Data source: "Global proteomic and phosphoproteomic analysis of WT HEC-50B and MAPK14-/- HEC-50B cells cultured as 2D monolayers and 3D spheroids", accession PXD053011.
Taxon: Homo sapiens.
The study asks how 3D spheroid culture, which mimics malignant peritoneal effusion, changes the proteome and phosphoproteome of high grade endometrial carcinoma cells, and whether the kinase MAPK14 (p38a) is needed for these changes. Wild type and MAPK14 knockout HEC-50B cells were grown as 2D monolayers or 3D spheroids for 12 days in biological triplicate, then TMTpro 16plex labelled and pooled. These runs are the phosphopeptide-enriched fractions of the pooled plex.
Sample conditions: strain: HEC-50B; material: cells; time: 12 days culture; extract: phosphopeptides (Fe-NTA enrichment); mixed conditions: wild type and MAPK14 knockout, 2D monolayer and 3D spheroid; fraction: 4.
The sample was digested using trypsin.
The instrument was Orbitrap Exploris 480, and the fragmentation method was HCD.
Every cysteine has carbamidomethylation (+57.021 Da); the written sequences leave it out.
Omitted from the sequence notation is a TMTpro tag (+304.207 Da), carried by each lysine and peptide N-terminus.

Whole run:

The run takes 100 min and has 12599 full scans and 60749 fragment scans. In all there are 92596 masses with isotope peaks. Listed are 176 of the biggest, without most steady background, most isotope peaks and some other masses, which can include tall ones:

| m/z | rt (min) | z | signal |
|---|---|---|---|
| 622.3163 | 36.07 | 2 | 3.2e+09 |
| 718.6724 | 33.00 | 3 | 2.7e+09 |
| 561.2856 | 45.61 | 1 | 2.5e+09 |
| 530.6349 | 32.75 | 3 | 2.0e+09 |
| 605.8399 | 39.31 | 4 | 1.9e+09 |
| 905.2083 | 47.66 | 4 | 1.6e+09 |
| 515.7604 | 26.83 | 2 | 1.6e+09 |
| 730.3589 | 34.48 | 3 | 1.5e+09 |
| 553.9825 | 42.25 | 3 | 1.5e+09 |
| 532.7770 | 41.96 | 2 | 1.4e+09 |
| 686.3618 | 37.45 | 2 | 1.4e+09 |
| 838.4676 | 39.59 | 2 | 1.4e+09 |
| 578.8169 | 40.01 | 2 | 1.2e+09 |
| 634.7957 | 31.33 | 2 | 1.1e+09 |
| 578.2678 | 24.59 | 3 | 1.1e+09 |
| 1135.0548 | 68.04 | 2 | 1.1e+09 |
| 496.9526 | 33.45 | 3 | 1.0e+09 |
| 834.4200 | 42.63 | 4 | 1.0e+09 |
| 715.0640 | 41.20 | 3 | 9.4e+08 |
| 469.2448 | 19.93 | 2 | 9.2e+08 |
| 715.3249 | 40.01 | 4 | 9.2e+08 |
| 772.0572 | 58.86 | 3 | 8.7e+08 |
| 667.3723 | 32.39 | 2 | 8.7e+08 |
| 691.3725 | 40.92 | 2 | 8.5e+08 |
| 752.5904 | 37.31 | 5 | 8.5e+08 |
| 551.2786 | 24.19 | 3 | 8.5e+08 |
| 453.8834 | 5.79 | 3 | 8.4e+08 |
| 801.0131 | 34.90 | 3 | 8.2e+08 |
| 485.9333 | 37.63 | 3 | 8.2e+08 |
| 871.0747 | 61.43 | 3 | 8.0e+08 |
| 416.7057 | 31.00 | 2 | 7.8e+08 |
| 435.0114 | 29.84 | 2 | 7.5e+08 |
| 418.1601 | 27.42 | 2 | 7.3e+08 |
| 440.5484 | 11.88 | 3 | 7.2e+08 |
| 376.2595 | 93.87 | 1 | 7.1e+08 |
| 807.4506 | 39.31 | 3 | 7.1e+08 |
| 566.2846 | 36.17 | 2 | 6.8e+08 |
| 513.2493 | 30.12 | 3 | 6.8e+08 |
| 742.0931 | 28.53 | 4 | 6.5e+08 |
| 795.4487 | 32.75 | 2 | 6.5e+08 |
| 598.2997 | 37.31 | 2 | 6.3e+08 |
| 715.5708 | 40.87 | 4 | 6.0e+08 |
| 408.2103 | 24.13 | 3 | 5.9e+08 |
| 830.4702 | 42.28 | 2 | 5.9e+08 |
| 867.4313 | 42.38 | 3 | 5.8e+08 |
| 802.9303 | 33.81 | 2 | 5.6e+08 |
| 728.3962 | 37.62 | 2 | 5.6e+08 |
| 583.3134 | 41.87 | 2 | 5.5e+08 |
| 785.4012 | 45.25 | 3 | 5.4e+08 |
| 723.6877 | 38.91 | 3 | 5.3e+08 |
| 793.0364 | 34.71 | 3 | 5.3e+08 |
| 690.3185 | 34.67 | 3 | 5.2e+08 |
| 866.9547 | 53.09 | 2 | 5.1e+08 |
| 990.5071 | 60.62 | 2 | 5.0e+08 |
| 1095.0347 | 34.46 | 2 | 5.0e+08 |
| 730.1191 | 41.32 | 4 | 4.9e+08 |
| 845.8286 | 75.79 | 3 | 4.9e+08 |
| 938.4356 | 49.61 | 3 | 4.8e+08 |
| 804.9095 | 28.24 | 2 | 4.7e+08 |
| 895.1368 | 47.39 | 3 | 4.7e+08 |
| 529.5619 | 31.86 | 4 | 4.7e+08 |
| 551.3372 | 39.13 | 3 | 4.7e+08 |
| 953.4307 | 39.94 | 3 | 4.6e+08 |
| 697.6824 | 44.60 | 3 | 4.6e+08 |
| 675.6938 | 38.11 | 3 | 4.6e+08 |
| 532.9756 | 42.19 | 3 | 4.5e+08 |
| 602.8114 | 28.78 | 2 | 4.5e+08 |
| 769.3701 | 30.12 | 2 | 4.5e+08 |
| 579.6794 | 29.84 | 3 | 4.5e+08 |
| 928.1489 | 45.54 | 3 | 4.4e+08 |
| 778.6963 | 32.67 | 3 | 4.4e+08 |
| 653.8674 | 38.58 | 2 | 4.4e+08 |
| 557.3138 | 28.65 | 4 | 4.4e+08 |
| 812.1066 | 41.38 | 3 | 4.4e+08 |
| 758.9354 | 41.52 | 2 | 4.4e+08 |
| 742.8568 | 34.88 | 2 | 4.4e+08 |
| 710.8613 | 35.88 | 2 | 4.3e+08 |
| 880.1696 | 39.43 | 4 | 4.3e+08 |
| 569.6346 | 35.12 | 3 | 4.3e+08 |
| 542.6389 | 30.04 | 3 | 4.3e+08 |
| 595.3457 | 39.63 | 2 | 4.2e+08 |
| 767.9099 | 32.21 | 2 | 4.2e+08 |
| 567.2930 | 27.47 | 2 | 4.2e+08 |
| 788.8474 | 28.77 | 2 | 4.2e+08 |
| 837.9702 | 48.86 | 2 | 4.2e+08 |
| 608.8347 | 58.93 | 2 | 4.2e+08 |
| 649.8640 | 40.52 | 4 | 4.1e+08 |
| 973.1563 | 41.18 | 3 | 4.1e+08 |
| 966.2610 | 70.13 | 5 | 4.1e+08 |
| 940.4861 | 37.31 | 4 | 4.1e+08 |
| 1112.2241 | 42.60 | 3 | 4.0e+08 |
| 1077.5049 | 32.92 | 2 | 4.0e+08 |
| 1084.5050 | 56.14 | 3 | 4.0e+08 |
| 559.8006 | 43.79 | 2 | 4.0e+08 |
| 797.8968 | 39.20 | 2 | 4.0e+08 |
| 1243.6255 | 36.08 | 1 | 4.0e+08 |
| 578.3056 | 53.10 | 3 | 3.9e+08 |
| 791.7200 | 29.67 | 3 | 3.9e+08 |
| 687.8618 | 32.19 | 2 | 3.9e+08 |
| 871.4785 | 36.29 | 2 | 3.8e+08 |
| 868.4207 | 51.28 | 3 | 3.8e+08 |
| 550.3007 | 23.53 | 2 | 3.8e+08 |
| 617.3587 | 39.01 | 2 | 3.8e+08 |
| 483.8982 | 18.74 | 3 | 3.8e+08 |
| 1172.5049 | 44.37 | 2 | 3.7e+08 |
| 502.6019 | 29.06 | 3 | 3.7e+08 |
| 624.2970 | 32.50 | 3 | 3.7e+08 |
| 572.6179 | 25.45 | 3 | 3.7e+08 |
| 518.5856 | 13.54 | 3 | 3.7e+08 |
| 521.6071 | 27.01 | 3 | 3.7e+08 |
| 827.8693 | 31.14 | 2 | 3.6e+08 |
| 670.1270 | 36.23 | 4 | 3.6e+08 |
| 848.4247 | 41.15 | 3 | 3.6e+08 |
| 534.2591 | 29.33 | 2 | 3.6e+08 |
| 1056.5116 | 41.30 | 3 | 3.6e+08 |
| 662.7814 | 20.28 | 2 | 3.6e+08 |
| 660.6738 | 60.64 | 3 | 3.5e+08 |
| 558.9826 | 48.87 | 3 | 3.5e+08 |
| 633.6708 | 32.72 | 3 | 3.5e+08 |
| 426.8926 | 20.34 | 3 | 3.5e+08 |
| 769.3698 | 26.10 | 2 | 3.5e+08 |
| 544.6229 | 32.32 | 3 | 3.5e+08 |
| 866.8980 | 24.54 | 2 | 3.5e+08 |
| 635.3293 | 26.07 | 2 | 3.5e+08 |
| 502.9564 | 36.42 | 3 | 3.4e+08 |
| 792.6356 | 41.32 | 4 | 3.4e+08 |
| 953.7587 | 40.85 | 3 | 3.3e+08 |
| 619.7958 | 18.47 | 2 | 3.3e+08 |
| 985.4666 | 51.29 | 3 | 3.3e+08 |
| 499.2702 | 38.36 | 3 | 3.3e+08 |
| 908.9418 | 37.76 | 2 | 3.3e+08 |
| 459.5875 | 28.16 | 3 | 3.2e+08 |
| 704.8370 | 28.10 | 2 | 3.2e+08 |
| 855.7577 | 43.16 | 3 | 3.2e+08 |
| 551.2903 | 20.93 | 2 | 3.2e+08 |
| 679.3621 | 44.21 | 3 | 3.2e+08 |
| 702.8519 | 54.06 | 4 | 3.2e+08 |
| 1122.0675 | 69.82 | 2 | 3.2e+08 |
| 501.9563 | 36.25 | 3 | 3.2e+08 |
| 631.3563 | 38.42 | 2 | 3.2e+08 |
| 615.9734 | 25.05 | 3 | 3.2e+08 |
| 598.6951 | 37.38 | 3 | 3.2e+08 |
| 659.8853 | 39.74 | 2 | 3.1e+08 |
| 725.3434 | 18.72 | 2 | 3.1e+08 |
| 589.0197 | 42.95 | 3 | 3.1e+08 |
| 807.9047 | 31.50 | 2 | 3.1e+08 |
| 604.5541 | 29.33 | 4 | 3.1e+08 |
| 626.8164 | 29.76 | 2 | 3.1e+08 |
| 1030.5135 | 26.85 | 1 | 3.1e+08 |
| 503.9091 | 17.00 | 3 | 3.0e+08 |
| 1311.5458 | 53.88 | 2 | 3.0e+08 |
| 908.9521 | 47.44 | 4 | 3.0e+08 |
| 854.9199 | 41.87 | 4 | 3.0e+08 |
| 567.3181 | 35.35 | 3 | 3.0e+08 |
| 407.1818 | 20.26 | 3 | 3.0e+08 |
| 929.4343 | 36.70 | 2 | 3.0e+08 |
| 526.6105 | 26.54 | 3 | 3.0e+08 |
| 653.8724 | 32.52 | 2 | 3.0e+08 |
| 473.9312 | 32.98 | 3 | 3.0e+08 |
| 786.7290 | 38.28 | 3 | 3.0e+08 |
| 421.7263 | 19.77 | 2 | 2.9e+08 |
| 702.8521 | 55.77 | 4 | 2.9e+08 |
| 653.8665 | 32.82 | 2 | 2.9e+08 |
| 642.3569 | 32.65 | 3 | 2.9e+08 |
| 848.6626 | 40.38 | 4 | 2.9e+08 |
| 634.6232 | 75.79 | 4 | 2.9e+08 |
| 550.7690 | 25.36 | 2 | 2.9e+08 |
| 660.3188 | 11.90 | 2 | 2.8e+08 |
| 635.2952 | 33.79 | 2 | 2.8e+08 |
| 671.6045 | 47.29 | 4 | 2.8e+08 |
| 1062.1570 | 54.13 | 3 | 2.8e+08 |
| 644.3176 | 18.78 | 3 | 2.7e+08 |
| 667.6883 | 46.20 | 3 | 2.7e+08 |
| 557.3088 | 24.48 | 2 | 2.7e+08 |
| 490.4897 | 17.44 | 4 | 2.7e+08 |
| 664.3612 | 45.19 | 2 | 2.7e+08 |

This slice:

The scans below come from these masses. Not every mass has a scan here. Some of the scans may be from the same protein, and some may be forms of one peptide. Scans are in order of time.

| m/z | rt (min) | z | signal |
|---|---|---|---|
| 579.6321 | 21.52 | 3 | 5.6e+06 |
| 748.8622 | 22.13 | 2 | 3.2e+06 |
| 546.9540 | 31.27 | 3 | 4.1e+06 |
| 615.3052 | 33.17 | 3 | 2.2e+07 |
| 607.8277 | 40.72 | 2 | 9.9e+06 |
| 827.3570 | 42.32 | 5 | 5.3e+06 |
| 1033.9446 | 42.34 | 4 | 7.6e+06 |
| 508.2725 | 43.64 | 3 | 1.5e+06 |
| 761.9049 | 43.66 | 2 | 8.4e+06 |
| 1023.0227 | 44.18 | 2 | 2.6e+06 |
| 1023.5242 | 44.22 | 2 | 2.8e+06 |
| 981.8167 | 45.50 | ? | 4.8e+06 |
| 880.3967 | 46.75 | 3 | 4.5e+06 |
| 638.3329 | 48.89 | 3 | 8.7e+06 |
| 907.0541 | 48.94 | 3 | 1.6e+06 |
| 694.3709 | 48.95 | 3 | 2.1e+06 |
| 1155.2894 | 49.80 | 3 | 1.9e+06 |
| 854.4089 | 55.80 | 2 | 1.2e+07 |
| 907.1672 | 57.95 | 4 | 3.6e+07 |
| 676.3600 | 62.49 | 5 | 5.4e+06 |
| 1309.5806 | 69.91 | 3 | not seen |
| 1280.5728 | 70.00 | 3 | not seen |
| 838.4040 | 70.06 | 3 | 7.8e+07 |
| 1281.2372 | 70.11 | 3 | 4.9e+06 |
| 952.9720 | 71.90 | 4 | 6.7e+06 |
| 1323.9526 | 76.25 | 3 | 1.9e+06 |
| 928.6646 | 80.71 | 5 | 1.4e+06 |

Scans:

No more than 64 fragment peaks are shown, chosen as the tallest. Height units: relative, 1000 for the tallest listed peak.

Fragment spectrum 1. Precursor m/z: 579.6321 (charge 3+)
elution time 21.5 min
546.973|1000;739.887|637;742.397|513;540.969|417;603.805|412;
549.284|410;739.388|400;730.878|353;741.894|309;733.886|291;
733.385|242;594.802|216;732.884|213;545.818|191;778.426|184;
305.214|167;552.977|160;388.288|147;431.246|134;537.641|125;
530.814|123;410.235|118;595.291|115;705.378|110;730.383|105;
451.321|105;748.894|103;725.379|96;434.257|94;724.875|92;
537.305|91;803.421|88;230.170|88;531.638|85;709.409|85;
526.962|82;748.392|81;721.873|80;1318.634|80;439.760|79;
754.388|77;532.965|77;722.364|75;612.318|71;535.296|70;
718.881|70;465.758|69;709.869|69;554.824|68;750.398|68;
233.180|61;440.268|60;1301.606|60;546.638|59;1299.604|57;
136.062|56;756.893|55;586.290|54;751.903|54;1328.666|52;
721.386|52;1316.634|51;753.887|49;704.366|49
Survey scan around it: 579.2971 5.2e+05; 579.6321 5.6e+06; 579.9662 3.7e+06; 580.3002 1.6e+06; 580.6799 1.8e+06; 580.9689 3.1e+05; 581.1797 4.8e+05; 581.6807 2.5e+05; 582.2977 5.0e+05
Assignment: EDRRS[Phospho]EEK
How sure: near certain, 99%
Lower-ranked matches: none
Source protein: Death-inducer obliterator 1 (DIDO1, Q9BTC0)
Marked peaks: 305.214 -> tag ion, 431.246 -> b4++, 434.257 -> b1+, 451.321 -> y1+, 465.758 -> b5-H3PO4++, 545.818 -> y6-H3PO4++, 546.973 -> prec-H3PO4+++, 549.284 -> b2+, 586.290 -> y6-NH3++, 594.802 -> y6++, 705.378 -> b3+, 709.409 -> y3+, 778.426 -> y4-H3PO4+

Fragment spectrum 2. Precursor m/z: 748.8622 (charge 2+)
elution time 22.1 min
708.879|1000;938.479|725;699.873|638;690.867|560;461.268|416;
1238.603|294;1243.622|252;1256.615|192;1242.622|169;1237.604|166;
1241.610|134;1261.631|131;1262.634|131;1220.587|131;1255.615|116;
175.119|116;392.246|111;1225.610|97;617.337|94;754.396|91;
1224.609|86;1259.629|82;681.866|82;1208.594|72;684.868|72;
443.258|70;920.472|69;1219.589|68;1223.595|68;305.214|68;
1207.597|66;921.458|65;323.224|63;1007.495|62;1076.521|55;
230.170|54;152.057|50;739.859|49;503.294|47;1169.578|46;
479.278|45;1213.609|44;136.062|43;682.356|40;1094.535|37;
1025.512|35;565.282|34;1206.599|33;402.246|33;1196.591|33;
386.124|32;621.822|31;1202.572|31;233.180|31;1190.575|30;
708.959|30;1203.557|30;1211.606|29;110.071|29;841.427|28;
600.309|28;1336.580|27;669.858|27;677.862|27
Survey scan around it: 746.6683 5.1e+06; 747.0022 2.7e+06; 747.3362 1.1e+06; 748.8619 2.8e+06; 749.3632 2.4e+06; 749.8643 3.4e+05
Assignment: SSSPAGETEGDR
How sure: toss-up, 50%
Lower-ranked matches: none
Source protein: Death-inducer obliterator 1 (DIDO1, Q9BTC0), if the peptide is right
Marked peaks: 175.119 -> y1+, 305.214 -> tag ion, 392.246 -> b1+, 461.268 -> b2-H2O+, 479.278 -> b2+, 739.859 -> prec-H2O++, 920.472 -> b7+

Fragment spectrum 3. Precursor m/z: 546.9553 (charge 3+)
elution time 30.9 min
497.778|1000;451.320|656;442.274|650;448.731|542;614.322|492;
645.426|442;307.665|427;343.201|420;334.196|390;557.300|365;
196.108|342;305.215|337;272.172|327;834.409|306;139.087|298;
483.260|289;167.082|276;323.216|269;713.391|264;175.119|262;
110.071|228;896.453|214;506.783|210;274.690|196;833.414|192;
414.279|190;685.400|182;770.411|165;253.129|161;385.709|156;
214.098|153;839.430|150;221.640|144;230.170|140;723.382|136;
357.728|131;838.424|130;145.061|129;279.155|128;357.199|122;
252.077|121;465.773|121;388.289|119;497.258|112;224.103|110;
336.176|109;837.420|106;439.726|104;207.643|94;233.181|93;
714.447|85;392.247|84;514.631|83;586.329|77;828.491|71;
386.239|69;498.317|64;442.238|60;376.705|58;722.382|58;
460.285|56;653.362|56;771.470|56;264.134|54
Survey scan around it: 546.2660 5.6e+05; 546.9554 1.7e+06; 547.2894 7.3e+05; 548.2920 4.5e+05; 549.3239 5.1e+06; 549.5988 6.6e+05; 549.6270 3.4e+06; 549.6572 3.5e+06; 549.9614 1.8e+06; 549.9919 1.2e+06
Assignment: DHNVGS[Phospho]PPK
How sure: very likely, 90%
Lower-ranked matches: HDNVGS[Phospho]PPK - long shot, 10%
Source protein: Bridge-like lipid transfer protein family member 3B (BLTP3B, A0JNW5)
Marked peaks (first sequence): 110.071 -> immonium H, 274.690 -> y2++, 279.155 -> b2++, 305.215 -> tag ion, 323.216 -> y3++, 336.176 -> b3++, 357.728 -> y4-H3PO4++, 376.705 -> b4-H2O++, 385.709 -> b4++, 386.239 -> y5-H3PO4++, 392.247 -> a1+, 448.731 -> b6-H3PO4++, 451.320 -> y1+, 497.258 -> b7-H3PO4++, 557.300 -> b2+, 645.426 -> y3+, 714.447 -> y4-H3PO4+, 770.411 -> b4+, 771.470 -> y5-H3PO4+, 896.453 -> b6-H3PO4+

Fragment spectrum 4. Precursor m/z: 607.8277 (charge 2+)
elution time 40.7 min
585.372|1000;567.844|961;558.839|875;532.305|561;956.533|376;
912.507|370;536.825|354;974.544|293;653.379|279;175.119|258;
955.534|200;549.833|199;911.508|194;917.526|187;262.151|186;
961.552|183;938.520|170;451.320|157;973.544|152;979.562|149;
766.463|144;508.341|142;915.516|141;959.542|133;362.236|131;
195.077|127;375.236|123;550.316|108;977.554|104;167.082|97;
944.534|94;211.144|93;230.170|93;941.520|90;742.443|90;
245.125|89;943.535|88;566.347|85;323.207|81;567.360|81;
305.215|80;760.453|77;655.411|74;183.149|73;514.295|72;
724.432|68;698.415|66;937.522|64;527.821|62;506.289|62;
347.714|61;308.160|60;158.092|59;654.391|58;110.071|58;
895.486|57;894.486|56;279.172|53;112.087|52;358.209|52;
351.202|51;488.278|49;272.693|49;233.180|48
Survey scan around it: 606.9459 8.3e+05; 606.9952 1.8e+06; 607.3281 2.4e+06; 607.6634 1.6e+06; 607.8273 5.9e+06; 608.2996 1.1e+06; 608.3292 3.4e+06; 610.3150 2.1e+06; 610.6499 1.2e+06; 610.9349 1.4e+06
Assignment: GTS[Phospho]PLLSR
How sure: near certain, 98%
Lower-ranked matches: none
Source protein: La-related protein 6 (LARP6, Q9BRS8)
Marked peaks: 112.087 -> immonium R-NH3, 158.092 -> y1-NH3+, 175.119 -> y1+, 245.125 -> y2-NH3+, 262.151 -> y2+, 305.215 -> tag ion, 358.209 -> y3-NH3+, 362.236 -> b1+, 375.236 -> y3+, 532.305 -> b3-H3PO4+, 558.839 -> prec-H3PO4++, 567.360 -> y5-H2O+, 585.372 -> y5+, 654.391 -> y6-H3PO4+, 742.443 -> b5-H3PO4+

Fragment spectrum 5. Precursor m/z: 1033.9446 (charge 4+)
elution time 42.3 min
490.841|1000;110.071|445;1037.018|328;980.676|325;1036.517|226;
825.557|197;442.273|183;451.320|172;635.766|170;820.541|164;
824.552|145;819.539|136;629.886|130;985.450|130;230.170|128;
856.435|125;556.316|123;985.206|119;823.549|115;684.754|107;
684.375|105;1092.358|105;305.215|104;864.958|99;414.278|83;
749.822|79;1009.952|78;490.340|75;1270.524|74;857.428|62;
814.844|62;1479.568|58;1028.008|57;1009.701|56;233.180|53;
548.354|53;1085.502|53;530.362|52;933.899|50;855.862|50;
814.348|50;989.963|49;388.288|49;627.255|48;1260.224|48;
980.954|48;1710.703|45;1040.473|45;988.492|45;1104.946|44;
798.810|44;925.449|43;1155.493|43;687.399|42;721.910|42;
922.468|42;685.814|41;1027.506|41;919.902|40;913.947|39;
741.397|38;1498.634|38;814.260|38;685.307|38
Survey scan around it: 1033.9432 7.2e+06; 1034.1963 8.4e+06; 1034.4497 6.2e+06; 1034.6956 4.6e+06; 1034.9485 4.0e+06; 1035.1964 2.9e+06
Assignment: HNQGDS[Phospho]DDDVEETHPMDGNDS[Phospho]DYDPKK
How sure: near certain, 99%
Lower-ranked matches: none
Source protein: REST corepressor 3 (RCOR3, Q9P2K3)
Marked peaks: 110.071 -> immonium H, 305.215 -> tag ion, 414.278 -> a1+, 442.273 -> b1+, 451.320 -> y1+, 490.841 -> y3++, 530.362 -> int(PK), 548.354 -> y4++, 556.316 -> b2+, 629.886 -> y5++, 635.766 -> b9-H3PO4++, 684.375 -> b3+, 684.754 -> b9++, 685.307 -> b10-H3PO4++, 685.814 -> b10-H3PO4++ M+1, 687.399 -> y6++, 721.910 -> y7-H3PO4++, 741.397 -> b4+, 749.822 -> b11-H3PO4++, 798.810 -> b11++, 814.348 -> b12-H3PO4++, 814.844 -> b12-H3PO4++ M+1, 864.958 -> y10-H3PO4++, 913.947 -> y10++, 922.468 -> y11-H3PO4++, 925.449 -> b6-H3PO4+, 980.676 -> y3+, 1036.517 -> y13-H3PO4++, 1037.018 -> y13-H3PO4++ M+1, 1040.473 -> b7-H3PO4+, 1085.502 -> y13++, 1155.493 -> b8-H3PO4+, 1270.524 -> b9-H3PO4+, 1498.634 -> b11-H3PO4+

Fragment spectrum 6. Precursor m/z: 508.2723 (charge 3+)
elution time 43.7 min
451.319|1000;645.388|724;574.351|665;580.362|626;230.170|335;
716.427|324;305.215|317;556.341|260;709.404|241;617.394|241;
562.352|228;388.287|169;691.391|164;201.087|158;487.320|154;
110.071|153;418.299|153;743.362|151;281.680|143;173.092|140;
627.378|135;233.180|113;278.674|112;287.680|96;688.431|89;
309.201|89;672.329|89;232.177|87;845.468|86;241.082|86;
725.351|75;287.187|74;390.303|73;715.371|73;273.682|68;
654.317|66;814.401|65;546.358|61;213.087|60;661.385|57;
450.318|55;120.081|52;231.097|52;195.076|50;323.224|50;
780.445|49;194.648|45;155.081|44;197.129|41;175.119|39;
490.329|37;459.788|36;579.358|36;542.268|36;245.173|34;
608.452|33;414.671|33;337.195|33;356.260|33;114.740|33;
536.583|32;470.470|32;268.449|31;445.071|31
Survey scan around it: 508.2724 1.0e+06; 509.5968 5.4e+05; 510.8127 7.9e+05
Assignment: LS[Phospho]SAAEEK
How sure: very likely, 95%
Lower-ranked matches: none
Source protein: cGMP-inhibited 3',5'-cyclic phosphodiesterase 3B (PDE3B, Q13370)
Marked peaks: 173.092 -> int(AE-CO), 201.087 -> int(AE), 281.680 -> y2-H2O++, 305.215 -> tag ion, 390.303 -> a1+, 418.299 -> b1+, 451.319 -> y1+, 487.320 -> b2-H3PO4+, 562.352 -> y2-H2O+, 574.351 -> b3-H3PO4+, 580.362 -> y2+, 645.388 -> b4-H3PO4+, 654.317 -> b3-H2O+, 672.329 -> b3+, 691.391 -> y3-H2O+, 709.404 -> y3+, 715.371 -> a4+, 716.427 -> b5-H3PO4+, 725.351 -> b4-H2O+, 743.362 -> b4+, 780.445 -> y4+, 814.401 -> b5+, 845.468 -> b6-H3PO4+

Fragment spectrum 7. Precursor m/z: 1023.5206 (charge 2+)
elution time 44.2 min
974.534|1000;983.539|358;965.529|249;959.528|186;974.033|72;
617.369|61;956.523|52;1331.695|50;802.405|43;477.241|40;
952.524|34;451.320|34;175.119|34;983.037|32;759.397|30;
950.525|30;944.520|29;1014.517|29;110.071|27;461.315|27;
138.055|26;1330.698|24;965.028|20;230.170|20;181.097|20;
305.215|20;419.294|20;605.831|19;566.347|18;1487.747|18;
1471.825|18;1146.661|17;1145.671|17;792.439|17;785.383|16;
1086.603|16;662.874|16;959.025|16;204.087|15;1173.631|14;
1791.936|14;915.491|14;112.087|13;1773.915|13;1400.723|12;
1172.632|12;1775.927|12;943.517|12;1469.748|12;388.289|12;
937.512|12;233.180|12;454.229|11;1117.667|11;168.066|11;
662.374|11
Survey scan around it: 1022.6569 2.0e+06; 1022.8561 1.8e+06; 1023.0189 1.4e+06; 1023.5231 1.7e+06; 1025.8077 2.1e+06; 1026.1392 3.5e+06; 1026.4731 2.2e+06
Assignment: RSS[Phospho]GTSGLLPVEQSSR picked at isotope +1
How sure: toss-up, 50%
Lower-ranked matches: RS[Phospho]SGTSGLLPVEQSSR picked at isotope +1 - toss-up, 40%
Source protein: cGMP-inhibited 3',5'-cyclic phosphodiesterase 3B (PDE3B, Q13370)
Marked peaks (first sequence): 112.087 -> immonium R-NH3, 175.119 -> y1+, 305.215 -> tag ion, 461.315 -> b1+, 477.241 -> y4+, 617.369 -> b3-H3PO4+, 785.383 -> y7-NH3+, 802.405 -> y7+, 915.491 -> y8+, 974.033 -> prec-H3PO4++, 974.534 -> prec-H3PO4++ M+1, 1014.517 -> prec-NH3++, 1145.671 -> b9-H3PO4+, 1172.632 -> y11+, 1173.631 -> y11+ M+1, 1330.698 -> y13+, 1331.695 -> y13+ M+1

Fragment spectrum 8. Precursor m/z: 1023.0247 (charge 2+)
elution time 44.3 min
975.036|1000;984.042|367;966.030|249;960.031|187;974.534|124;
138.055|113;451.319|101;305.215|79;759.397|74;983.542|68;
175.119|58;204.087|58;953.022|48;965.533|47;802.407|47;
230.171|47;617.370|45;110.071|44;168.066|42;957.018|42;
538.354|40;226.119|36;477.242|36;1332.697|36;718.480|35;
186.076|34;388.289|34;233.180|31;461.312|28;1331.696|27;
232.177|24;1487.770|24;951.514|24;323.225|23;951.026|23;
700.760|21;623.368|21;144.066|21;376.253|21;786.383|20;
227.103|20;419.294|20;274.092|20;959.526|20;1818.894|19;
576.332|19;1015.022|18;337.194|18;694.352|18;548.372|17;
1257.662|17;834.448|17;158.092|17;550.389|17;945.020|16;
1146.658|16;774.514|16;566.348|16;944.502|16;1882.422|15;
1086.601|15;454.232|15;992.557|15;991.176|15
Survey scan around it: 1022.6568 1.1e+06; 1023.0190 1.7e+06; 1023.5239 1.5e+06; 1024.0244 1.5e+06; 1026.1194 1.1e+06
Assignment: RSS[Phospho]GTSGLLPVEQSSR
How sure: toss-up, 40%
Lower-ranked matches: RS[Phospho]SGTSGLLPVEQSSR - long shot, 35%; RSSGTS[Phospho]GLLPVEQSSR - long shot, 10%; RSSGT[Phospho]SGLLPVEQSSR - long shot, 5%
Source protein: cGMP-inhibited 3',5'-cyclic phosphodiesterase 3B (PDE3B, Q13370)
Marked peaks (first sequence): 158.092 -> y1-NH3+, 175.119 -> y1+, 305.215 -> tag ion, 461.312 -> b1+, 477.242 -> y4+, 617.370 -> b3-H3PO4+, 802.407 -> y7+

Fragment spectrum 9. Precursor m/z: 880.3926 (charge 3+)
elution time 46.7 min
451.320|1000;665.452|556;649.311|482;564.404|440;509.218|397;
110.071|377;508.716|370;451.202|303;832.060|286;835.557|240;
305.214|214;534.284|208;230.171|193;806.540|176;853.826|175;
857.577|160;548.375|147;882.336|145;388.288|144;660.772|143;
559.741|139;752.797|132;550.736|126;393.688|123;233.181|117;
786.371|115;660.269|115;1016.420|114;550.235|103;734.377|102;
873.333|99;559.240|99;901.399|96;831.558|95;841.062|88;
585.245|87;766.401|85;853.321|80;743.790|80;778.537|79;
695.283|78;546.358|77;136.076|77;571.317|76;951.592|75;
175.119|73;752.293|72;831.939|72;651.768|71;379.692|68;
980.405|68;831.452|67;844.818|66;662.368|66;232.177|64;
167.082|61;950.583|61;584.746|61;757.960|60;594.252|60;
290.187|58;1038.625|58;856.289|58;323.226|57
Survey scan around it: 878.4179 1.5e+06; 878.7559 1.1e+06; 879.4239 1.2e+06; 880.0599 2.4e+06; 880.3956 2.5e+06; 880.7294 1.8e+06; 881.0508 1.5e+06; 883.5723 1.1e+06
Assignment: GGDDHDDTSDS[Phospho]DSDGLTLK picked at isotope +1
How sure: likely, 70%
Lower-ranked matches: GGDDHDDTSDSDS[Phospho]DGLTLK picked at isotope +1 - long shot, 10%; GGDDHDDTS[Phospho]DSDSDGLTLK picked at isotope +1 - long shot, 10%; GGDDHDDT[Phospho]SDSDSDGLTLK picked at isotope +1 - long shot, 5%
Source protein: Death-inducer obliterator 1 (DIDO1, Q9BTC0)
Marked peaks (first sequence): 110.071 -> immonium H, 305.214 -> tag ion, 393.688 -> b5++, 451.202 -> b6++, 451.320 -> y1+, 508.716 -> b7++, 509.218 -> b7++ M+1, 534.284 -> b3+, 550.235 -> b8-H2O++, 550.736 -> b8-H2O++ M+1, 559.240 -> b8++, 559.741 -> b8++ M+1, 564.404 -> y2+, 649.311 -> b4+, 660.269 -> b10++, 660.772 -> b10++ M+1, 665.452 -> y3+, 752.293 -> b12-H3PO4++, 752.797 -> b12-H3PO4++ M+1, 778.537 -> y4+, 786.371 -> b5+, 835.557 -> y5+, 853.321 -> b14-H3PO4++, 853.826 -> b14-H3PO4++ M+1, 901.399 -> b6+, 950.583 -> y6+, 951.592 -> y6+ M+1, 1016.420 -> b7+

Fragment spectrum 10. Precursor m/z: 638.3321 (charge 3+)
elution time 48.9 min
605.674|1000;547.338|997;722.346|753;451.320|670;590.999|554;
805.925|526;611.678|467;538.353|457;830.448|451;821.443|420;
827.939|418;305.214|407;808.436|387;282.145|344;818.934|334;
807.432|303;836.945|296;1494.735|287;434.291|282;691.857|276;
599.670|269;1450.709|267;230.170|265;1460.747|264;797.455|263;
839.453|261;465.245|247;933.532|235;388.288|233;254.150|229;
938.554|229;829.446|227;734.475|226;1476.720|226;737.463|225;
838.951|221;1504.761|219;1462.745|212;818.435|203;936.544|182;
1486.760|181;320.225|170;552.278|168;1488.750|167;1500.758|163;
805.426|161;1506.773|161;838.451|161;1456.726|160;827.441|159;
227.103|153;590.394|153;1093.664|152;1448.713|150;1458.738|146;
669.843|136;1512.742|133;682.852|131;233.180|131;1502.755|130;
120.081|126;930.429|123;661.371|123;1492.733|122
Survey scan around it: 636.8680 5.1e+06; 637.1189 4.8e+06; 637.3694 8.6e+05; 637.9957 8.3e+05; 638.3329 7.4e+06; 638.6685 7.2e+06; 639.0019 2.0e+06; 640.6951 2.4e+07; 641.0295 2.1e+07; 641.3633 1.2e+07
Assignment: CSTS[Phospho]PEIFRK
How sure: very likely, 95%
Lower-ranked matches: none
Source protein: La-related protein 6 (LARP6, Q9BRS8)
Marked peaks: 120.081 -> immonium F, 305.214 -> tag ion, 434.291 -> y4++, 451.320 -> y1+, 465.245 -> b1+, 547.338 -> y6++, 552.278 -> b2+, 590.394 -> y2-NH3+, 605.674 -> prec-H3PO4+++, 682.852 -> b9-H3PO4++, 722.346 -> b4-H3PO4+, 737.463 -> y3-NH3+, 1093.664 -> y6+

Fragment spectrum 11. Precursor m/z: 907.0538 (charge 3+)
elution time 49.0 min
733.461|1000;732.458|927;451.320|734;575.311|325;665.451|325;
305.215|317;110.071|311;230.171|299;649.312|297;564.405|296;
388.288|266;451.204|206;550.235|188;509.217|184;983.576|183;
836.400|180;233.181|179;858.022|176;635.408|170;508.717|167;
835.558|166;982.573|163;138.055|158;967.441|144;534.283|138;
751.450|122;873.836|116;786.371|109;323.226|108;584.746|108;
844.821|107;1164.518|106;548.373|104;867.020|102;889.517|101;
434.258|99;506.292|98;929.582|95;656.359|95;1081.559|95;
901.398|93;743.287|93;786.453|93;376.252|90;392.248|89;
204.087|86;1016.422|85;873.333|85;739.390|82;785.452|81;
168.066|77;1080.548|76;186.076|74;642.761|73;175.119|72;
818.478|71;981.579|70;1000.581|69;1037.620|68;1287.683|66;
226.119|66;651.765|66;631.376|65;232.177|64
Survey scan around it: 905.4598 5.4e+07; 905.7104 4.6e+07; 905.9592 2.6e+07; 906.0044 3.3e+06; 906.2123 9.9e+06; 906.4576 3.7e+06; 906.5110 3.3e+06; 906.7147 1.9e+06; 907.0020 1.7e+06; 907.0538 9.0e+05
Assignment: GGDDHDDT[Phospho]SDS[Phospho]DSDGLTLK picked at isotope +1
How sure: toss-up, 45%
Lower-ranked matches: GGDDHDDT[Phospho]S[Phospho]DSDSDGLTLK picked at isotope +1 - toss-up, 40%; GGDDHDDTS[Phospho]DS[Phospho]DSDGLTLK picked at isotope +1 - long shot, 5%
Source protein: Death-inducer obliterator 1 (DIDO1, Q9BTC0)
Marked peaks (first sequence): 110.071 -> immonium H, 305.215 -> tag ion, 451.204 -> b6++, 451.320 -> y1+, 506.292 -> a3+, 508.717 -> b7++, 509.217 -> b7++ M+1, 534.283 -> b3+, 550.235 -> b8-H3PO4++, 564.405 -> y2+, 649.312 -> b4+, 665.451 -> y3+, 786.371 -> b5+, 835.558 -> y5+, 901.398 -> b6+, 1016.422 -> b7+, 1037.620 -> y7+

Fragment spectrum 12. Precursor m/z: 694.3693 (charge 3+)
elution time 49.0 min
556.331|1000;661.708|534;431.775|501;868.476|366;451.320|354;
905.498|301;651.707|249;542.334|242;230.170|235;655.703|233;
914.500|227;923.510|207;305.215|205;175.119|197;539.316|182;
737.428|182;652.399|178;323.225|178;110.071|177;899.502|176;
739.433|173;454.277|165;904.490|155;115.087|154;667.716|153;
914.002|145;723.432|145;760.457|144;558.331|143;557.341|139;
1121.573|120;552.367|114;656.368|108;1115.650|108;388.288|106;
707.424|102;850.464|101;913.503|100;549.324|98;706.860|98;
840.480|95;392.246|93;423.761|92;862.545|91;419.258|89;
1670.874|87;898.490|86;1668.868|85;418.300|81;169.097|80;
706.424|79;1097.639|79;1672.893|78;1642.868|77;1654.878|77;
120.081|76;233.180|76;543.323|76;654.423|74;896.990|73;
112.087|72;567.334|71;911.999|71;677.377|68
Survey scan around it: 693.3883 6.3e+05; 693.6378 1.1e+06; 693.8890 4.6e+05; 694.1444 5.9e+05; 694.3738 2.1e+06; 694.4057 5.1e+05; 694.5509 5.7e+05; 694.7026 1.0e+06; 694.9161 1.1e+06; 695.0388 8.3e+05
Assignment: SFLSEPSS[Phospho]PGRTK
How sure: likely, 75%
Lower-ranked matches: SFLSEPS[Phospho]SPGRTK - long shot, 20%
Source protein: Protein virilizer homolog (VIRMA, Q69YN4)
Marked peaks (first sequence): 112.087 -> immonium R-NH3, 120.081 -> immonium F, 305.215 -> tag ion, 392.246 -> b1+, 431.775 -> y5++, 451.320 -> y1+, 539.316 -> b2+, 552.367 -> y2+, 558.331 -> y8-H3PO4++, 652.399 -> b3+, 661.708 -> prec-H3PO4+++, 739.433 -> b4+, 840.480 -> a5+, 850.464 -> b5-H2O+, 862.545 -> y5+, 868.476 -> b5+, 1115.650 -> y8-H3PO4+, 1121.573 -> b8-H3PO4+

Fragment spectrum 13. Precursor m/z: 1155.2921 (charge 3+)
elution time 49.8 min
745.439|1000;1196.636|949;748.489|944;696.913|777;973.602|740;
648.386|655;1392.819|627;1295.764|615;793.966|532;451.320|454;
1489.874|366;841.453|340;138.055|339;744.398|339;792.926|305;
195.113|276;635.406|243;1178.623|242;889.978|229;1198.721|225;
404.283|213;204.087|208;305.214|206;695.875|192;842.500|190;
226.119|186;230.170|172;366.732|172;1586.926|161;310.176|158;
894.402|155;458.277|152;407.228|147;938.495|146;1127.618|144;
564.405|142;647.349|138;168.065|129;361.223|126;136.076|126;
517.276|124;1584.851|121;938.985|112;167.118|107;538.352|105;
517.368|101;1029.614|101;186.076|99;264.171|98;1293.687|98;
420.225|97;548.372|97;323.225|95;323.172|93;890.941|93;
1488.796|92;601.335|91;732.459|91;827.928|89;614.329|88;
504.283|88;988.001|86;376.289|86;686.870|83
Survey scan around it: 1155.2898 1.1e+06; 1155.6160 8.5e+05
Assignment: VISHDRDS[Phospho]PPPPPPPPPPPQPQPSLK picked at isotope +1
How sure: very likely, 95%
Lower-ranked matches: none
Source protein: Protein virilizer homolog (VIRMA, Q69YN4)
Marked peaks: 167.118 -> int(PP-CO), 195.113 -> int(PP), 226.119 -> int(PQ), 305.214 -> tag ion, 323.172 -> int(PPQ), 376.289 -> a1+, 404.283 -> b1+, 420.225 -> int(PPPQ), 451.320 -> y1+, 517.276 -> int(PPPPQ), 517.368 -> b2+, 564.405 -> y2+, 614.329 -> int(PPPPPQ), 647.349 -> b9-H3PO4++, 648.386 -> y9++, 695.875 -> b10-H3PO4++, 696.913 -> y10++, 744.398 -> b11-H3PO4++, 745.439 -> y11++, 748.489 -> y4+, 792.926 -> b12-H3PO4++, 793.966 -> y12++, 841.453 -> b13-H3PO4++, 842.500 -> y13++, 889.978 -> b14-H3PO4++, 973.602 -> y6+, 1127.618 -> b7+, 1196.636 -> b8-H3PO4+, 1198.721 -> y8+, 1293.687 -> b9-H3PO4+, 1295.764 -> y9+, 1392.819 -> y10+, 1489.874 -> y11+, 1584.851 -> b12-H3PO4+, 1586.926 -> y12+

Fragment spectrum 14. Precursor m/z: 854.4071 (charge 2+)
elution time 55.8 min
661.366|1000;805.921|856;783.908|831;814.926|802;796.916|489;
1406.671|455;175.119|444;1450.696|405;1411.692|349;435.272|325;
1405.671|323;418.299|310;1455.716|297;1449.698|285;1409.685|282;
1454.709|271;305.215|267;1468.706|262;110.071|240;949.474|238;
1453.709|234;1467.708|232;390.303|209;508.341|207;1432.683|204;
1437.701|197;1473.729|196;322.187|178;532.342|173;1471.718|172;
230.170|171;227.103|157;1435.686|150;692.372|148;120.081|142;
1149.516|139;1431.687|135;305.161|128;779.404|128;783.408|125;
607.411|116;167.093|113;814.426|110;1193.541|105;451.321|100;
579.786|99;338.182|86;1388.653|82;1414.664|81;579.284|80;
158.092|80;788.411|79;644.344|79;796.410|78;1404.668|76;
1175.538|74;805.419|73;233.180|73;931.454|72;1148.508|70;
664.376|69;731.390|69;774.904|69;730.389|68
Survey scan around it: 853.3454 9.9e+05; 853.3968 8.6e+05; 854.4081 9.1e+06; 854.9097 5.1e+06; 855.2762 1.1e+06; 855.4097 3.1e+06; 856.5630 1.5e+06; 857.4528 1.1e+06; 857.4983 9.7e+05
Assignment: LNCSTS[Phospho]PEIFR
How sure: very likely, 95%
Lower-ranked matches: none
Source protein: La-related protein 6 (LARP6, Q9BRS8)
Marked peaks: 120.081 -> immonium F, 158.092 -> y1-NH3+, 175.119 -> y1+, 305.161 -> y2-NH3+, 305.215 -> tag ion, 322.187 -> y2+, 390.303 -> a1+, 418.299 -> b1+, 435.272 -> y3+, 532.342 -> b2+, 644.344 -> y5-NH3+, 661.366 -> y5+, 664.376 -> a3+, 692.372 -> b3+, 730.389 -> y6-H3PO4+, 779.404 -> b4+, 805.419 -> prec-H3PO4++, 949.474 -> b6-H3PO4+

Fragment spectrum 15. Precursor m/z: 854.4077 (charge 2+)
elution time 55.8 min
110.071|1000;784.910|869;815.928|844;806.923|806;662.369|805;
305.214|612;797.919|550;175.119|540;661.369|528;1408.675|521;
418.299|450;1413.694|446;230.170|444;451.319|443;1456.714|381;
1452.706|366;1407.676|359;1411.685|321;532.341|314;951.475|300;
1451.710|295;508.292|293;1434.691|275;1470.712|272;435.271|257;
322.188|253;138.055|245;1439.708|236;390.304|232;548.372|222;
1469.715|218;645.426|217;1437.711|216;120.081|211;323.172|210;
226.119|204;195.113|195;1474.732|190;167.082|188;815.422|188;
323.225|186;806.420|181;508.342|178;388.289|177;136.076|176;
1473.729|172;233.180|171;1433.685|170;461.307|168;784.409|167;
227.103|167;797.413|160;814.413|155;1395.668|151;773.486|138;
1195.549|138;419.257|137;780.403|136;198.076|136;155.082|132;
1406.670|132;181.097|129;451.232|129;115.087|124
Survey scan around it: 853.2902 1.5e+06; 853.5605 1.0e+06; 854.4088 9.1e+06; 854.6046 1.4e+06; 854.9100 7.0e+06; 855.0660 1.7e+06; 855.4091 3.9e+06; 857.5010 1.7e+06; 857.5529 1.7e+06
Same precursor as scan 14 and at about the same time. Recurring here: that scan's b1+, b2+, y1+, y2+, y3+ and y5+.
Assignment: LNCSTS[Phospho]PEIFR
How sure: toss-up, 55%
Lower-ranked matches: LNCS[Phospho]TSPEIFR - long shot, 25%; LNCST[Phospho]SPEIFR - long shot, 10%
Source protein: La-related protein 6 (LARP6, Q9BRS8)
Marked peaks (first sequence): 120.081 -> immonium F, 175.119 -> y1+, 305.214 -> tag ion, 322.188 -> y2+, 390.304 -> a1+, 418.299 -> b1+, 435.271 -> y3+, 532.341 -> b2+, 661.369 -> y5+

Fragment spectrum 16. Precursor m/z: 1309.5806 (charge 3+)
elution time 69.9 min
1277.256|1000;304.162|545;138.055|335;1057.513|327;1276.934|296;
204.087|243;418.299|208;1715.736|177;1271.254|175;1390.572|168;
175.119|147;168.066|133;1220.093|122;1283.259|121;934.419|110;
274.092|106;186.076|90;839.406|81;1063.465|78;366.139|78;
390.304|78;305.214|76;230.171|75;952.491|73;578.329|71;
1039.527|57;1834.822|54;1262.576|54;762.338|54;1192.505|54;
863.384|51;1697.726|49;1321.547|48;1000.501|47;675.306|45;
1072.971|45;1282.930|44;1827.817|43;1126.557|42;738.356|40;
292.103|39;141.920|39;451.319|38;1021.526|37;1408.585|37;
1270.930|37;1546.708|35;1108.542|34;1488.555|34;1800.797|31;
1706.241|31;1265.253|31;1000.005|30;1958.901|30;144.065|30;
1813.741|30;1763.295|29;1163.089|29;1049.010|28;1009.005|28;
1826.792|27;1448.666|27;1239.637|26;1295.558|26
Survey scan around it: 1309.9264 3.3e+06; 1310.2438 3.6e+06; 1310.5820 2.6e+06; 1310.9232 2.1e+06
Assignment: LCCTLSSLSSAAETGRDPLDS[Phospho]EEEATSGAQDER
How sure: near certain, 99%
Lower-ranked matches: none
Source protein: Cilia- and flagella-associated protein 410 (CFAP410, O43822)
Marked peaks: 175.119 -> y1+, 304.162 -> y2+, 305.214 -> tag ion, 390.304 -> a1+, 418.299 -> b1+, 578.329 -> b2+, 675.306 -> y6+, 738.356 -> b3+, 762.338 -> y7+, 839.406 -> b4+, 863.384 -> y8+, 934.419 -> y9+, 952.491 -> b5+, 1000.005 -> b16++, 1000.501 -> b16++ M+1, 1039.527 -> b6+, 1057.513 -> b17++, 1063.465 -> y10+, 1072.971 -> y20-H3PO4++, 1108.542 -> b7-H2O+, 1126.557 -> b7+, 1192.505 -> y11+, 1220.093 -> b20++, 1239.637 -> b8+, 1295.558 -> y25-H3PO4++, 1321.547 -> y12+, 1390.572 -> y13-H3PO4+, 1488.555 -> y13+, 1706.241 -> y32-H3PO4++, 1715.736 -> y16-H3PO4+, 1763.295 -> b31-H3PO4++, 1827.817 -> b32-H3PO4++

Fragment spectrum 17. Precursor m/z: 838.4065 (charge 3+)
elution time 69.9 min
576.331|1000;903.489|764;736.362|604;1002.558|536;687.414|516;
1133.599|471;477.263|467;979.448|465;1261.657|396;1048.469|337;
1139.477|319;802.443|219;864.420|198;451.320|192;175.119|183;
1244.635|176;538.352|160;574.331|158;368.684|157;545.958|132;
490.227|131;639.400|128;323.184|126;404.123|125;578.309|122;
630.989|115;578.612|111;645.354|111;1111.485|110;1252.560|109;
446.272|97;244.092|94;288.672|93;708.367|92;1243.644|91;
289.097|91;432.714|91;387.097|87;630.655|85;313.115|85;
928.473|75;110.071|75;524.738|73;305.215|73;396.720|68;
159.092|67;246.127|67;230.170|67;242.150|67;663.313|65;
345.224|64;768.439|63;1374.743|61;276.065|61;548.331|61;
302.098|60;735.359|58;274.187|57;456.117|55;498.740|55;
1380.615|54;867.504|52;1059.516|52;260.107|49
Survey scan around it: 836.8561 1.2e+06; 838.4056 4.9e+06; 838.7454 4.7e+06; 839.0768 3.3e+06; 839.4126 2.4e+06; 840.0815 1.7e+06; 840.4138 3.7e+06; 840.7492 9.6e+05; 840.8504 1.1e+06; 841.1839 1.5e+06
Assignment: GDVCQDCIQMVTDIQTAVR
How sure: near certain, 99%
Lower-ranked matches: none
Source protein: Prosaposin (PSAP, P07602)
Marked peaks: 175.119 -> y1+, 242.150 -> int(IQ), 244.092 -> int(QD), 260.107 -> int(VC), 274.187 -> y2+, 276.065 -> int(DC), 289.097 -> int(CQ), 305.215 -> tag ion, 345.224 -> y3+, 404.123 -> int(CQD), 446.272 -> y4+, 477.263 -> b2+, 548.331 -> a3+, 574.331 -> y5+, 576.331 -> b3+, 687.414 -> y6+, 708.367 -> a4+, 736.362 -> b4+, 802.443 -> y7+, 864.420 -> b5+, 903.489 -> y8+, 979.448 -> b6+, 1002.558 -> y9+, 1111.485 -> a7+, 1133.599 -> y10+, 1139.477 -> b7+, 1243.644 -> y11-H2O+, 1244.635 -> y11-NH3+, 1252.560 -> b8+, 1261.657 -> y11+, 1374.743 -> y12+, 1380.615 -> b9+

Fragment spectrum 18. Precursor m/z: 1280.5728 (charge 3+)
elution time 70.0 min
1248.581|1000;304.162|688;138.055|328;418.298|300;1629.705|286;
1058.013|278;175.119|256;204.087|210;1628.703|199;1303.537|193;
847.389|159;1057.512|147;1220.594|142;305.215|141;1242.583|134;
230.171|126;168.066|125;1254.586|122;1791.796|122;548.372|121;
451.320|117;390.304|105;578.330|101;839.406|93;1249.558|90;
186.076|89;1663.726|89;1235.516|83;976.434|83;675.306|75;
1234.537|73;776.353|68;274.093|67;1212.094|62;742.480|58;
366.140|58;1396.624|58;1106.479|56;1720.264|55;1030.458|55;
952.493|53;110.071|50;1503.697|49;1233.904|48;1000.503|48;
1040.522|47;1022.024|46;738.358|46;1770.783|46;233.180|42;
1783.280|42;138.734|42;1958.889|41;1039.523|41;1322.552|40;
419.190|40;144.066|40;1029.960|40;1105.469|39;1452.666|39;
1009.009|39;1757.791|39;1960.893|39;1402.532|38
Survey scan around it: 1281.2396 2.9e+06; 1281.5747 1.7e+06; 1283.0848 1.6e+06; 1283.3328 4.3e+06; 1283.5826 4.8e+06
Assignment: LCCTLSSLSSAAETGRDPLDS[Phospho]EEEATGAQDER
How sure: near certain, 99%
Lower-ranked matches: none
Source protein: a variant or close relative of Cilia- and flagella-associated protein 410 (CFAP410, O43822)
Marked peaks: 175.119 -> y1+, 304.162 -> y2+, 305.215 -> tag ion, 390.304 -> a1+, 418.298 -> b1+, 419.190 -> y3+, 578.330 -> b2+, 675.306 -> y6+, 738.358 -> b3+, 776.353 -> y7+, 839.406 -> b4+, 847.389 -> y8+, 952.493 -> b5+, 976.434 -> y9+, 1039.523 -> b6+, 1040.522 -> b6+ M+1, 1057.512 -> b17++, 1058.013 -> b17++ M+1, 1105.469 -> y10+, 1303.537 -> y12-H3PO4+, 1628.703 -> y15-H3PO4+, 1629.705 -> y15-H3PO4+ M+1

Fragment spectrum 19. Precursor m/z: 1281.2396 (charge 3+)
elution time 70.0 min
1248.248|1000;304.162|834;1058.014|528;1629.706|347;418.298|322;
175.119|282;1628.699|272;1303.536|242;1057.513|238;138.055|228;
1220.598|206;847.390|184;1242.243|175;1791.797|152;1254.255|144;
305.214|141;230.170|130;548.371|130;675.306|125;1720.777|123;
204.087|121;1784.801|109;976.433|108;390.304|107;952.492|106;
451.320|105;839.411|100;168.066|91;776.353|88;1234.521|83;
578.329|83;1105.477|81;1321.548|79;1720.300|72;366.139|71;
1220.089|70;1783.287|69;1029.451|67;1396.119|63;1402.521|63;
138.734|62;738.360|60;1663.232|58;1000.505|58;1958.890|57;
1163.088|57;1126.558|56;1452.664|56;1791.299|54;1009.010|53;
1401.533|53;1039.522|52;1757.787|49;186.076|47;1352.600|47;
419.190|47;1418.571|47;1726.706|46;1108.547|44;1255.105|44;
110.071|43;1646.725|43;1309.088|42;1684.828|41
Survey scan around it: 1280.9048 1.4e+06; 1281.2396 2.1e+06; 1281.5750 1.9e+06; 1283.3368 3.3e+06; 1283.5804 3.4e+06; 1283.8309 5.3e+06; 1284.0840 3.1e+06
Assignment: LCCTLSSLSSAAETGRDPLDS[Phospho]EEEATGAQDER picked at isotope +2
How sure: near certain, 99%
Lower-ranked matches: none
Source protein: a variant or close relative of Cilia- and flagella-associated protein 410 (CFAP410, O43822)
Marked peaks: 175.119 -> y1+, 304.162 -> y2+, 305.214 -> tag ion, 390.304 -> a1+, 418.298 -> b1+, 419.190 -> y3+, 578.329 -> b2+, 675.306 -> y6+, 738.360 -> b3+, 776.353 -> y7+, 839.411 -> b4+, 847.390 -> y8+, 952.492 -> b5+, 976.433 -> y9+, 1029.451 -> y19-H3PO4++, 1039.522 -> b6+, 1057.513 -> b17++, 1058.014 -> b17++ M+1, 1105.477 -> y10+, 1108.547 -> b7-H2O+, 1126.558 -> b7+, 1220.089 -> b20++, 1220.598 -> b20++ M+1, 1234.521 -> y11+, 1303.536 -> y12-H3PO4+, 1418.571 -> y13-H3PO4+, 1628.699 -> y15-H3PO4+, 1629.706 -> y15-H3PO4+ M+1, 1684.828 -> b13+

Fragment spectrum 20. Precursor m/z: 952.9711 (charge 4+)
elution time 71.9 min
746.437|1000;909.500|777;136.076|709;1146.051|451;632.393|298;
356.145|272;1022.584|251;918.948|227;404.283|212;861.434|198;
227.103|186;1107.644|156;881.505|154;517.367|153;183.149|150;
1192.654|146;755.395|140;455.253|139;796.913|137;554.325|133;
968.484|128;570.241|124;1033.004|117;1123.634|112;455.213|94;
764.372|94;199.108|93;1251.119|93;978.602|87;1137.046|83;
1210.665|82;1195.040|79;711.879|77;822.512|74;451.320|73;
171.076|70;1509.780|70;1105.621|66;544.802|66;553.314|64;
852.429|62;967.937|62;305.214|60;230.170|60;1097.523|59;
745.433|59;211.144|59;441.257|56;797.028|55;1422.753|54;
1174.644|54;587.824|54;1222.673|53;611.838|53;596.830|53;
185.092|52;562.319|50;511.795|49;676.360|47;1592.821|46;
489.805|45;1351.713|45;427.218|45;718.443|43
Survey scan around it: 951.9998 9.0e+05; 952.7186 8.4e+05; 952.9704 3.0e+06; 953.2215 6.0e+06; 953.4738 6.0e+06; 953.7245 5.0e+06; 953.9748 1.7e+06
Assignment: VLDNYLTSPLPEEVDET[Phospho]SAEDEGVSQRK
How sure: very likely, 95%
Lower-ranked matches: none
Source protein: Chloride intracellular channel protein 1 (CLIC1, O00299)
Marked peaks: 136.076 -> immonium Y, 183.149 -> int(PL-CO), 185.092 -> int(SP), 199.108 -> int(PE-CO), 211.144 -> int(PL), 227.103 -> int(PE), 305.214 -> tag ion, 356.145 -> int(PEE), 404.283 -> b1+, 451.320 -> y1+, 455.213 -> int(PEEV), 489.805 -> y6++, 517.367 -> b2+, 554.325 -> y7++, 570.241 -> int(PEEVD), 611.838 -> y8++, 632.393 -> b3+, 676.360 -> y9++, 711.879 -> y10++, 718.443 -> a4+, 746.437 -> b4+, 755.395 -> y11++, 796.913 -> y12-H3PO4++, 797.028 -> y18+++, 822.512 -> y4+, 861.434 -> y13-H3PO4++, 881.505 -> a5+, 909.500 -> b5+, 918.948 -> y14-H3PO4++, 967.937 -> y14++, 968.484 -> y15-H3PO4++, 978.602 -> y6+, 1022.584 -> b6+, 1033.004 -> y16-H3PO4++, 1097.523 -> y17-H3PO4++, 1105.621 -> b7-H2O+, 1107.644 -> y7+, 1123.634 -> b7+, 1146.051 -> y18-H3PO4++, 1192.654 -> b8-H2O+, 1195.040 -> y18++, 1210.665 -> b8+, 1222.673 -> y8+, 1251.119 -> y20-H3PO4++, 1351.713 -> y9+, 1422.753 -> y10+, 1509.780 -> y11+, 1592.821 -> y12-H3PO4+

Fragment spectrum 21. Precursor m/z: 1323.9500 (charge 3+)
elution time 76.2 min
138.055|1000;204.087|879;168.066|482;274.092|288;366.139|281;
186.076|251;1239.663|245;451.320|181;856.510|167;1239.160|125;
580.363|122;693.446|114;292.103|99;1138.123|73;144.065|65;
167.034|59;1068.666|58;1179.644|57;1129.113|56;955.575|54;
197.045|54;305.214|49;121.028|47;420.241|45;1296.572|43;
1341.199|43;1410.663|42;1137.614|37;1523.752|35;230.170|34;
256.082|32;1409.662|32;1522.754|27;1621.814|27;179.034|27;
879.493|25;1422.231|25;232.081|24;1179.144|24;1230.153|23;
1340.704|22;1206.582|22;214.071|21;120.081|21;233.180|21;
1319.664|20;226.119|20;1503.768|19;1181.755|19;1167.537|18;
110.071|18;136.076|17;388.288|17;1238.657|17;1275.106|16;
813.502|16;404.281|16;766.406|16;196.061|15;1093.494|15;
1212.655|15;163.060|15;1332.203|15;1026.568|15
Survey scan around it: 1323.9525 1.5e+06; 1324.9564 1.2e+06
Assignment: DNATEEEILVYLEK carrying about 1696 Da of N-glycan of unsettled composition
How sure: very likely, 90%
Lower-ranked matches: none
Source protein: Prosaposin (PSAP, P07602)
Marked peaks: 136.076 -> immonium Y, 138.055 -> HexNAc fragment, 144.065 -> HexNAc fragment, 168.066 -> HexNAc-2H2O, 186.076 -> HexNAc-H2O, 204.087 -> HexNAc, 305.214 -> tag ion, 366.139 -> HexHexNAc, 420.241 -> b1+, 451.320 -> y1+, 580.363 -> y2+, 693.446 -> y3+, 856.510 -> y4+, 955.575 -> y5+, 1068.666 -> y6+, 1093.494 -> b7+, 1137.614 -> Y0++, 1138.123 -> Y0++ M+1, 1181.755 -> y7+, 1206.582 -> b8+, 1239.160 -> Y1++, 1239.663 -> Y1++ M+1, 1319.664 -> b9+, 1340.704 -> Y2++, 1341.199 -> Y2++ M+1

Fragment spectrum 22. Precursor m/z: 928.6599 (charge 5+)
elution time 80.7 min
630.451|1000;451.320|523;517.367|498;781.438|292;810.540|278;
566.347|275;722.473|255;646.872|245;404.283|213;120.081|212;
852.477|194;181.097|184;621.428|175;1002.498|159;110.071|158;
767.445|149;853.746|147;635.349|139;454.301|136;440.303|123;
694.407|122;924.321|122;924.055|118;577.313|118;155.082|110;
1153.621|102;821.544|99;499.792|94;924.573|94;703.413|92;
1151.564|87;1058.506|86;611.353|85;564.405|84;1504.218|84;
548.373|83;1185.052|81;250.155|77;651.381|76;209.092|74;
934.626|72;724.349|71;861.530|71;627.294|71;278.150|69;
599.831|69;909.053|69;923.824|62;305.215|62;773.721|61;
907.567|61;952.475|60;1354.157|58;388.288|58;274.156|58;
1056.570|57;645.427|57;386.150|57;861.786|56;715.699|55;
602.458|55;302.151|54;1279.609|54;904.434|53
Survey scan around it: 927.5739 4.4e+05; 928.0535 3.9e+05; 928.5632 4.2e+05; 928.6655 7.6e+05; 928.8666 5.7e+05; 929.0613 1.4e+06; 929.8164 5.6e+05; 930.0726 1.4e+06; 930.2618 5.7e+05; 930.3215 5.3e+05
Assignment: VLLPT[Phospho]PPCGALQPGFPLQHDGERDPFTCPGFASQDK picked at isotope +1
How sure: likely, 70%
Lower-ranked matches: VLLPT[Phospho]PPCGALQPGFPLQ[Deamidated]HDGERDPFTCPGFASQDK - long shot, 10%; VLLPT[Phospho]PPCGALQ[Deamidated]PGFPLQHDGERDPFTCPGFASQDK - long shot, 10%
Source protein: Death-inducer obliterator 1 (DIDO1, Q9BTC0)
Marked peaks (first sequence): 110.071 -> immonium H, 120.081 -> immonium F, 155.082 -> int(PG), 302.151 -> int(PGF), 305.215 -> tag ion, 386.150 -> int(PCGA), 404.283 -> b1+, 451.320 -> y1+, 517.367 -> b2+, 566.347 -> y2+, 577.313 -> y8++, 602.458 -> a3+, 627.294 -> int(PCGALQ), 630.451 -> b3+, 694.407 -> y3+, 781.438 -> y4+, 810.540 -> b5-H3PO4+, 852.477 -> y5+, 1056.570 -> y7+, 1058.506 -> y16++, 1153.621 -> y8+, 1504.218 -> y24++

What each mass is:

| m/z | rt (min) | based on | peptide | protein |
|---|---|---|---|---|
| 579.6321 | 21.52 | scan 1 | EDRRS[Phospho]EEK | DIDO1 |
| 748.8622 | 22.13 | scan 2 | SSSPAGETEGDR (only a guess) | DIDO1, if the peptide is right |
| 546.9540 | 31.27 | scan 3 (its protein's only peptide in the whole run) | DHNVGS[Phospho]PPK | BLTP3B (rests on one peptide) |
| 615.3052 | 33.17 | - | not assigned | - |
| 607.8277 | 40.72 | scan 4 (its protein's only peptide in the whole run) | GTS[Phospho]PLLSR | LARP6 (rests on one peptide) |
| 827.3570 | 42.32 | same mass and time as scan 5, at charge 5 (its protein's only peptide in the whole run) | HNQGDS[Phospho]DDDVEETHPMDGNDS[Phospho]DYDPKK | RCOR3 (rests on one peptide) |
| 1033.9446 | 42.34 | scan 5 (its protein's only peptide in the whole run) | HNQGDS[Phospho]DDDVEETHPMDGNDS[Phospho]DYDPKK | RCOR3 (rests on one peptide) |
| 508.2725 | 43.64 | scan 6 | LS[Phospho]SAAEEK | PDE3B |
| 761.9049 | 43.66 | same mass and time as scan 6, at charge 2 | LS[Phospho]SAAEEK | PDE3B |
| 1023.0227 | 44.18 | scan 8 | RSS[Phospho]GTSGLLPVEQSSR (site uncertain) | PDE3B |
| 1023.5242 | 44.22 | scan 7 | RSS[Phospho]GTSGLLPVEQSSR picked at isotope +1 (site uncertain) | PDE3B |
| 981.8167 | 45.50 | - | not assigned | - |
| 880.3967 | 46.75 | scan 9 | GGDDHDDTSDS[Phospho]DSDGLTLK picked at isotope +1 (site uncertain) | DIDO1 |
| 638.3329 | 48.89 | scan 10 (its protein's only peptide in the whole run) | CSTS[Phospho]PEIFRK | LARP6 (rests on one peptide) |
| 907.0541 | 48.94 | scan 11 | GGDDHDDT[Phospho]SDS[Phospho]DSDGLTLK picked at isotope +1 (site uncertain) | DIDO1 |
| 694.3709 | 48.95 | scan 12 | SFLSEPSS[Phospho]PGRTK (site uncertain) | VIRMA |
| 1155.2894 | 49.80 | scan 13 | VISHDRDS[Phospho]PPPPPPPPPPPQPQPSLK picked at isotope +1 | VIRMA |
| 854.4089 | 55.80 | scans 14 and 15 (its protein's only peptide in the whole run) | LNCSTS[Phospho]PEIFR | LARP6 (rests on one peptide) |
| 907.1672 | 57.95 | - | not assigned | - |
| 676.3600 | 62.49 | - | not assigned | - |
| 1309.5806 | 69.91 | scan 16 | LCCTLSSLSSAAETGRDPLDS[Phospho]EEEATSGAQDER | CFAP410 |
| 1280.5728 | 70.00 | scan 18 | LCCTLSSLSSAAETGRDPLDS[Phospho]EEEATGAQDER | a variant or close relative of CFAP410 |
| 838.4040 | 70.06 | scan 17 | GDVCQDCIQMVTDIQTAVR | PSAP |
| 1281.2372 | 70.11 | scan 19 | LCCTLSSLSSAAETGRDPLDS[Phospho]EEEATGAQDER picked at isotope +2 | a variant or close relative of CFAP410 |
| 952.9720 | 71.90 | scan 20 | VLDNYLTSPLPEEVDET[Phospho]SAEDEGVSQRK | CLIC1 |
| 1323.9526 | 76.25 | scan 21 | DNATEEEILVYLEK with an N-glycan of about 1696 Da, composition not settled | PSAP |
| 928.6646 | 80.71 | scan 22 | VLLPT[Phospho]PPCGALQPGFPLQHDGERDPFTCPGFASQDK picked at isotope +1 (uncertain) | DIDO1 |

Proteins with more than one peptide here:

- Scans 1, 9, 11 and 22: 3 peptides of Death-inducer obliterator 1 (DIDO1, Q9BTC0). These scans cover residues 144-162, 533-540 and 1658-1693 of its 2240 residues. Scan 2 may belong here too.
- Scans 4, 10, 14 and 15: 3 peptides of La-related protein 6 (LARP6, Q9BRS8). These scans cover residues 404-415 and 449-456 of its 491 residues.
- Scans 6, 7 and 8: 2 peptides of cGMP-inhibited 3',5'-cyclic phosphodiesterase 3B (PDE3B, Q13370). These scans cover residues 278-285 and 440-455 of its 1112 residues.
- Scans 12 and 13: 2 peptides of Protein virilizer homolog (VIRMA, Q69YN4). These scans cover residues 131-156 and 1572-1584 of its 1812 residues.
- Scans 16, 18 and 19: 2 peptides of Cilia- and flagella-associated protein 410 (CFAP410, O43822) or of its close relatives.
- Scans 17 and 21: 2 peptides of Prosaposin (PSAP, P07602). These scans cover residues 79-92 and 195-213 of its 524 residues.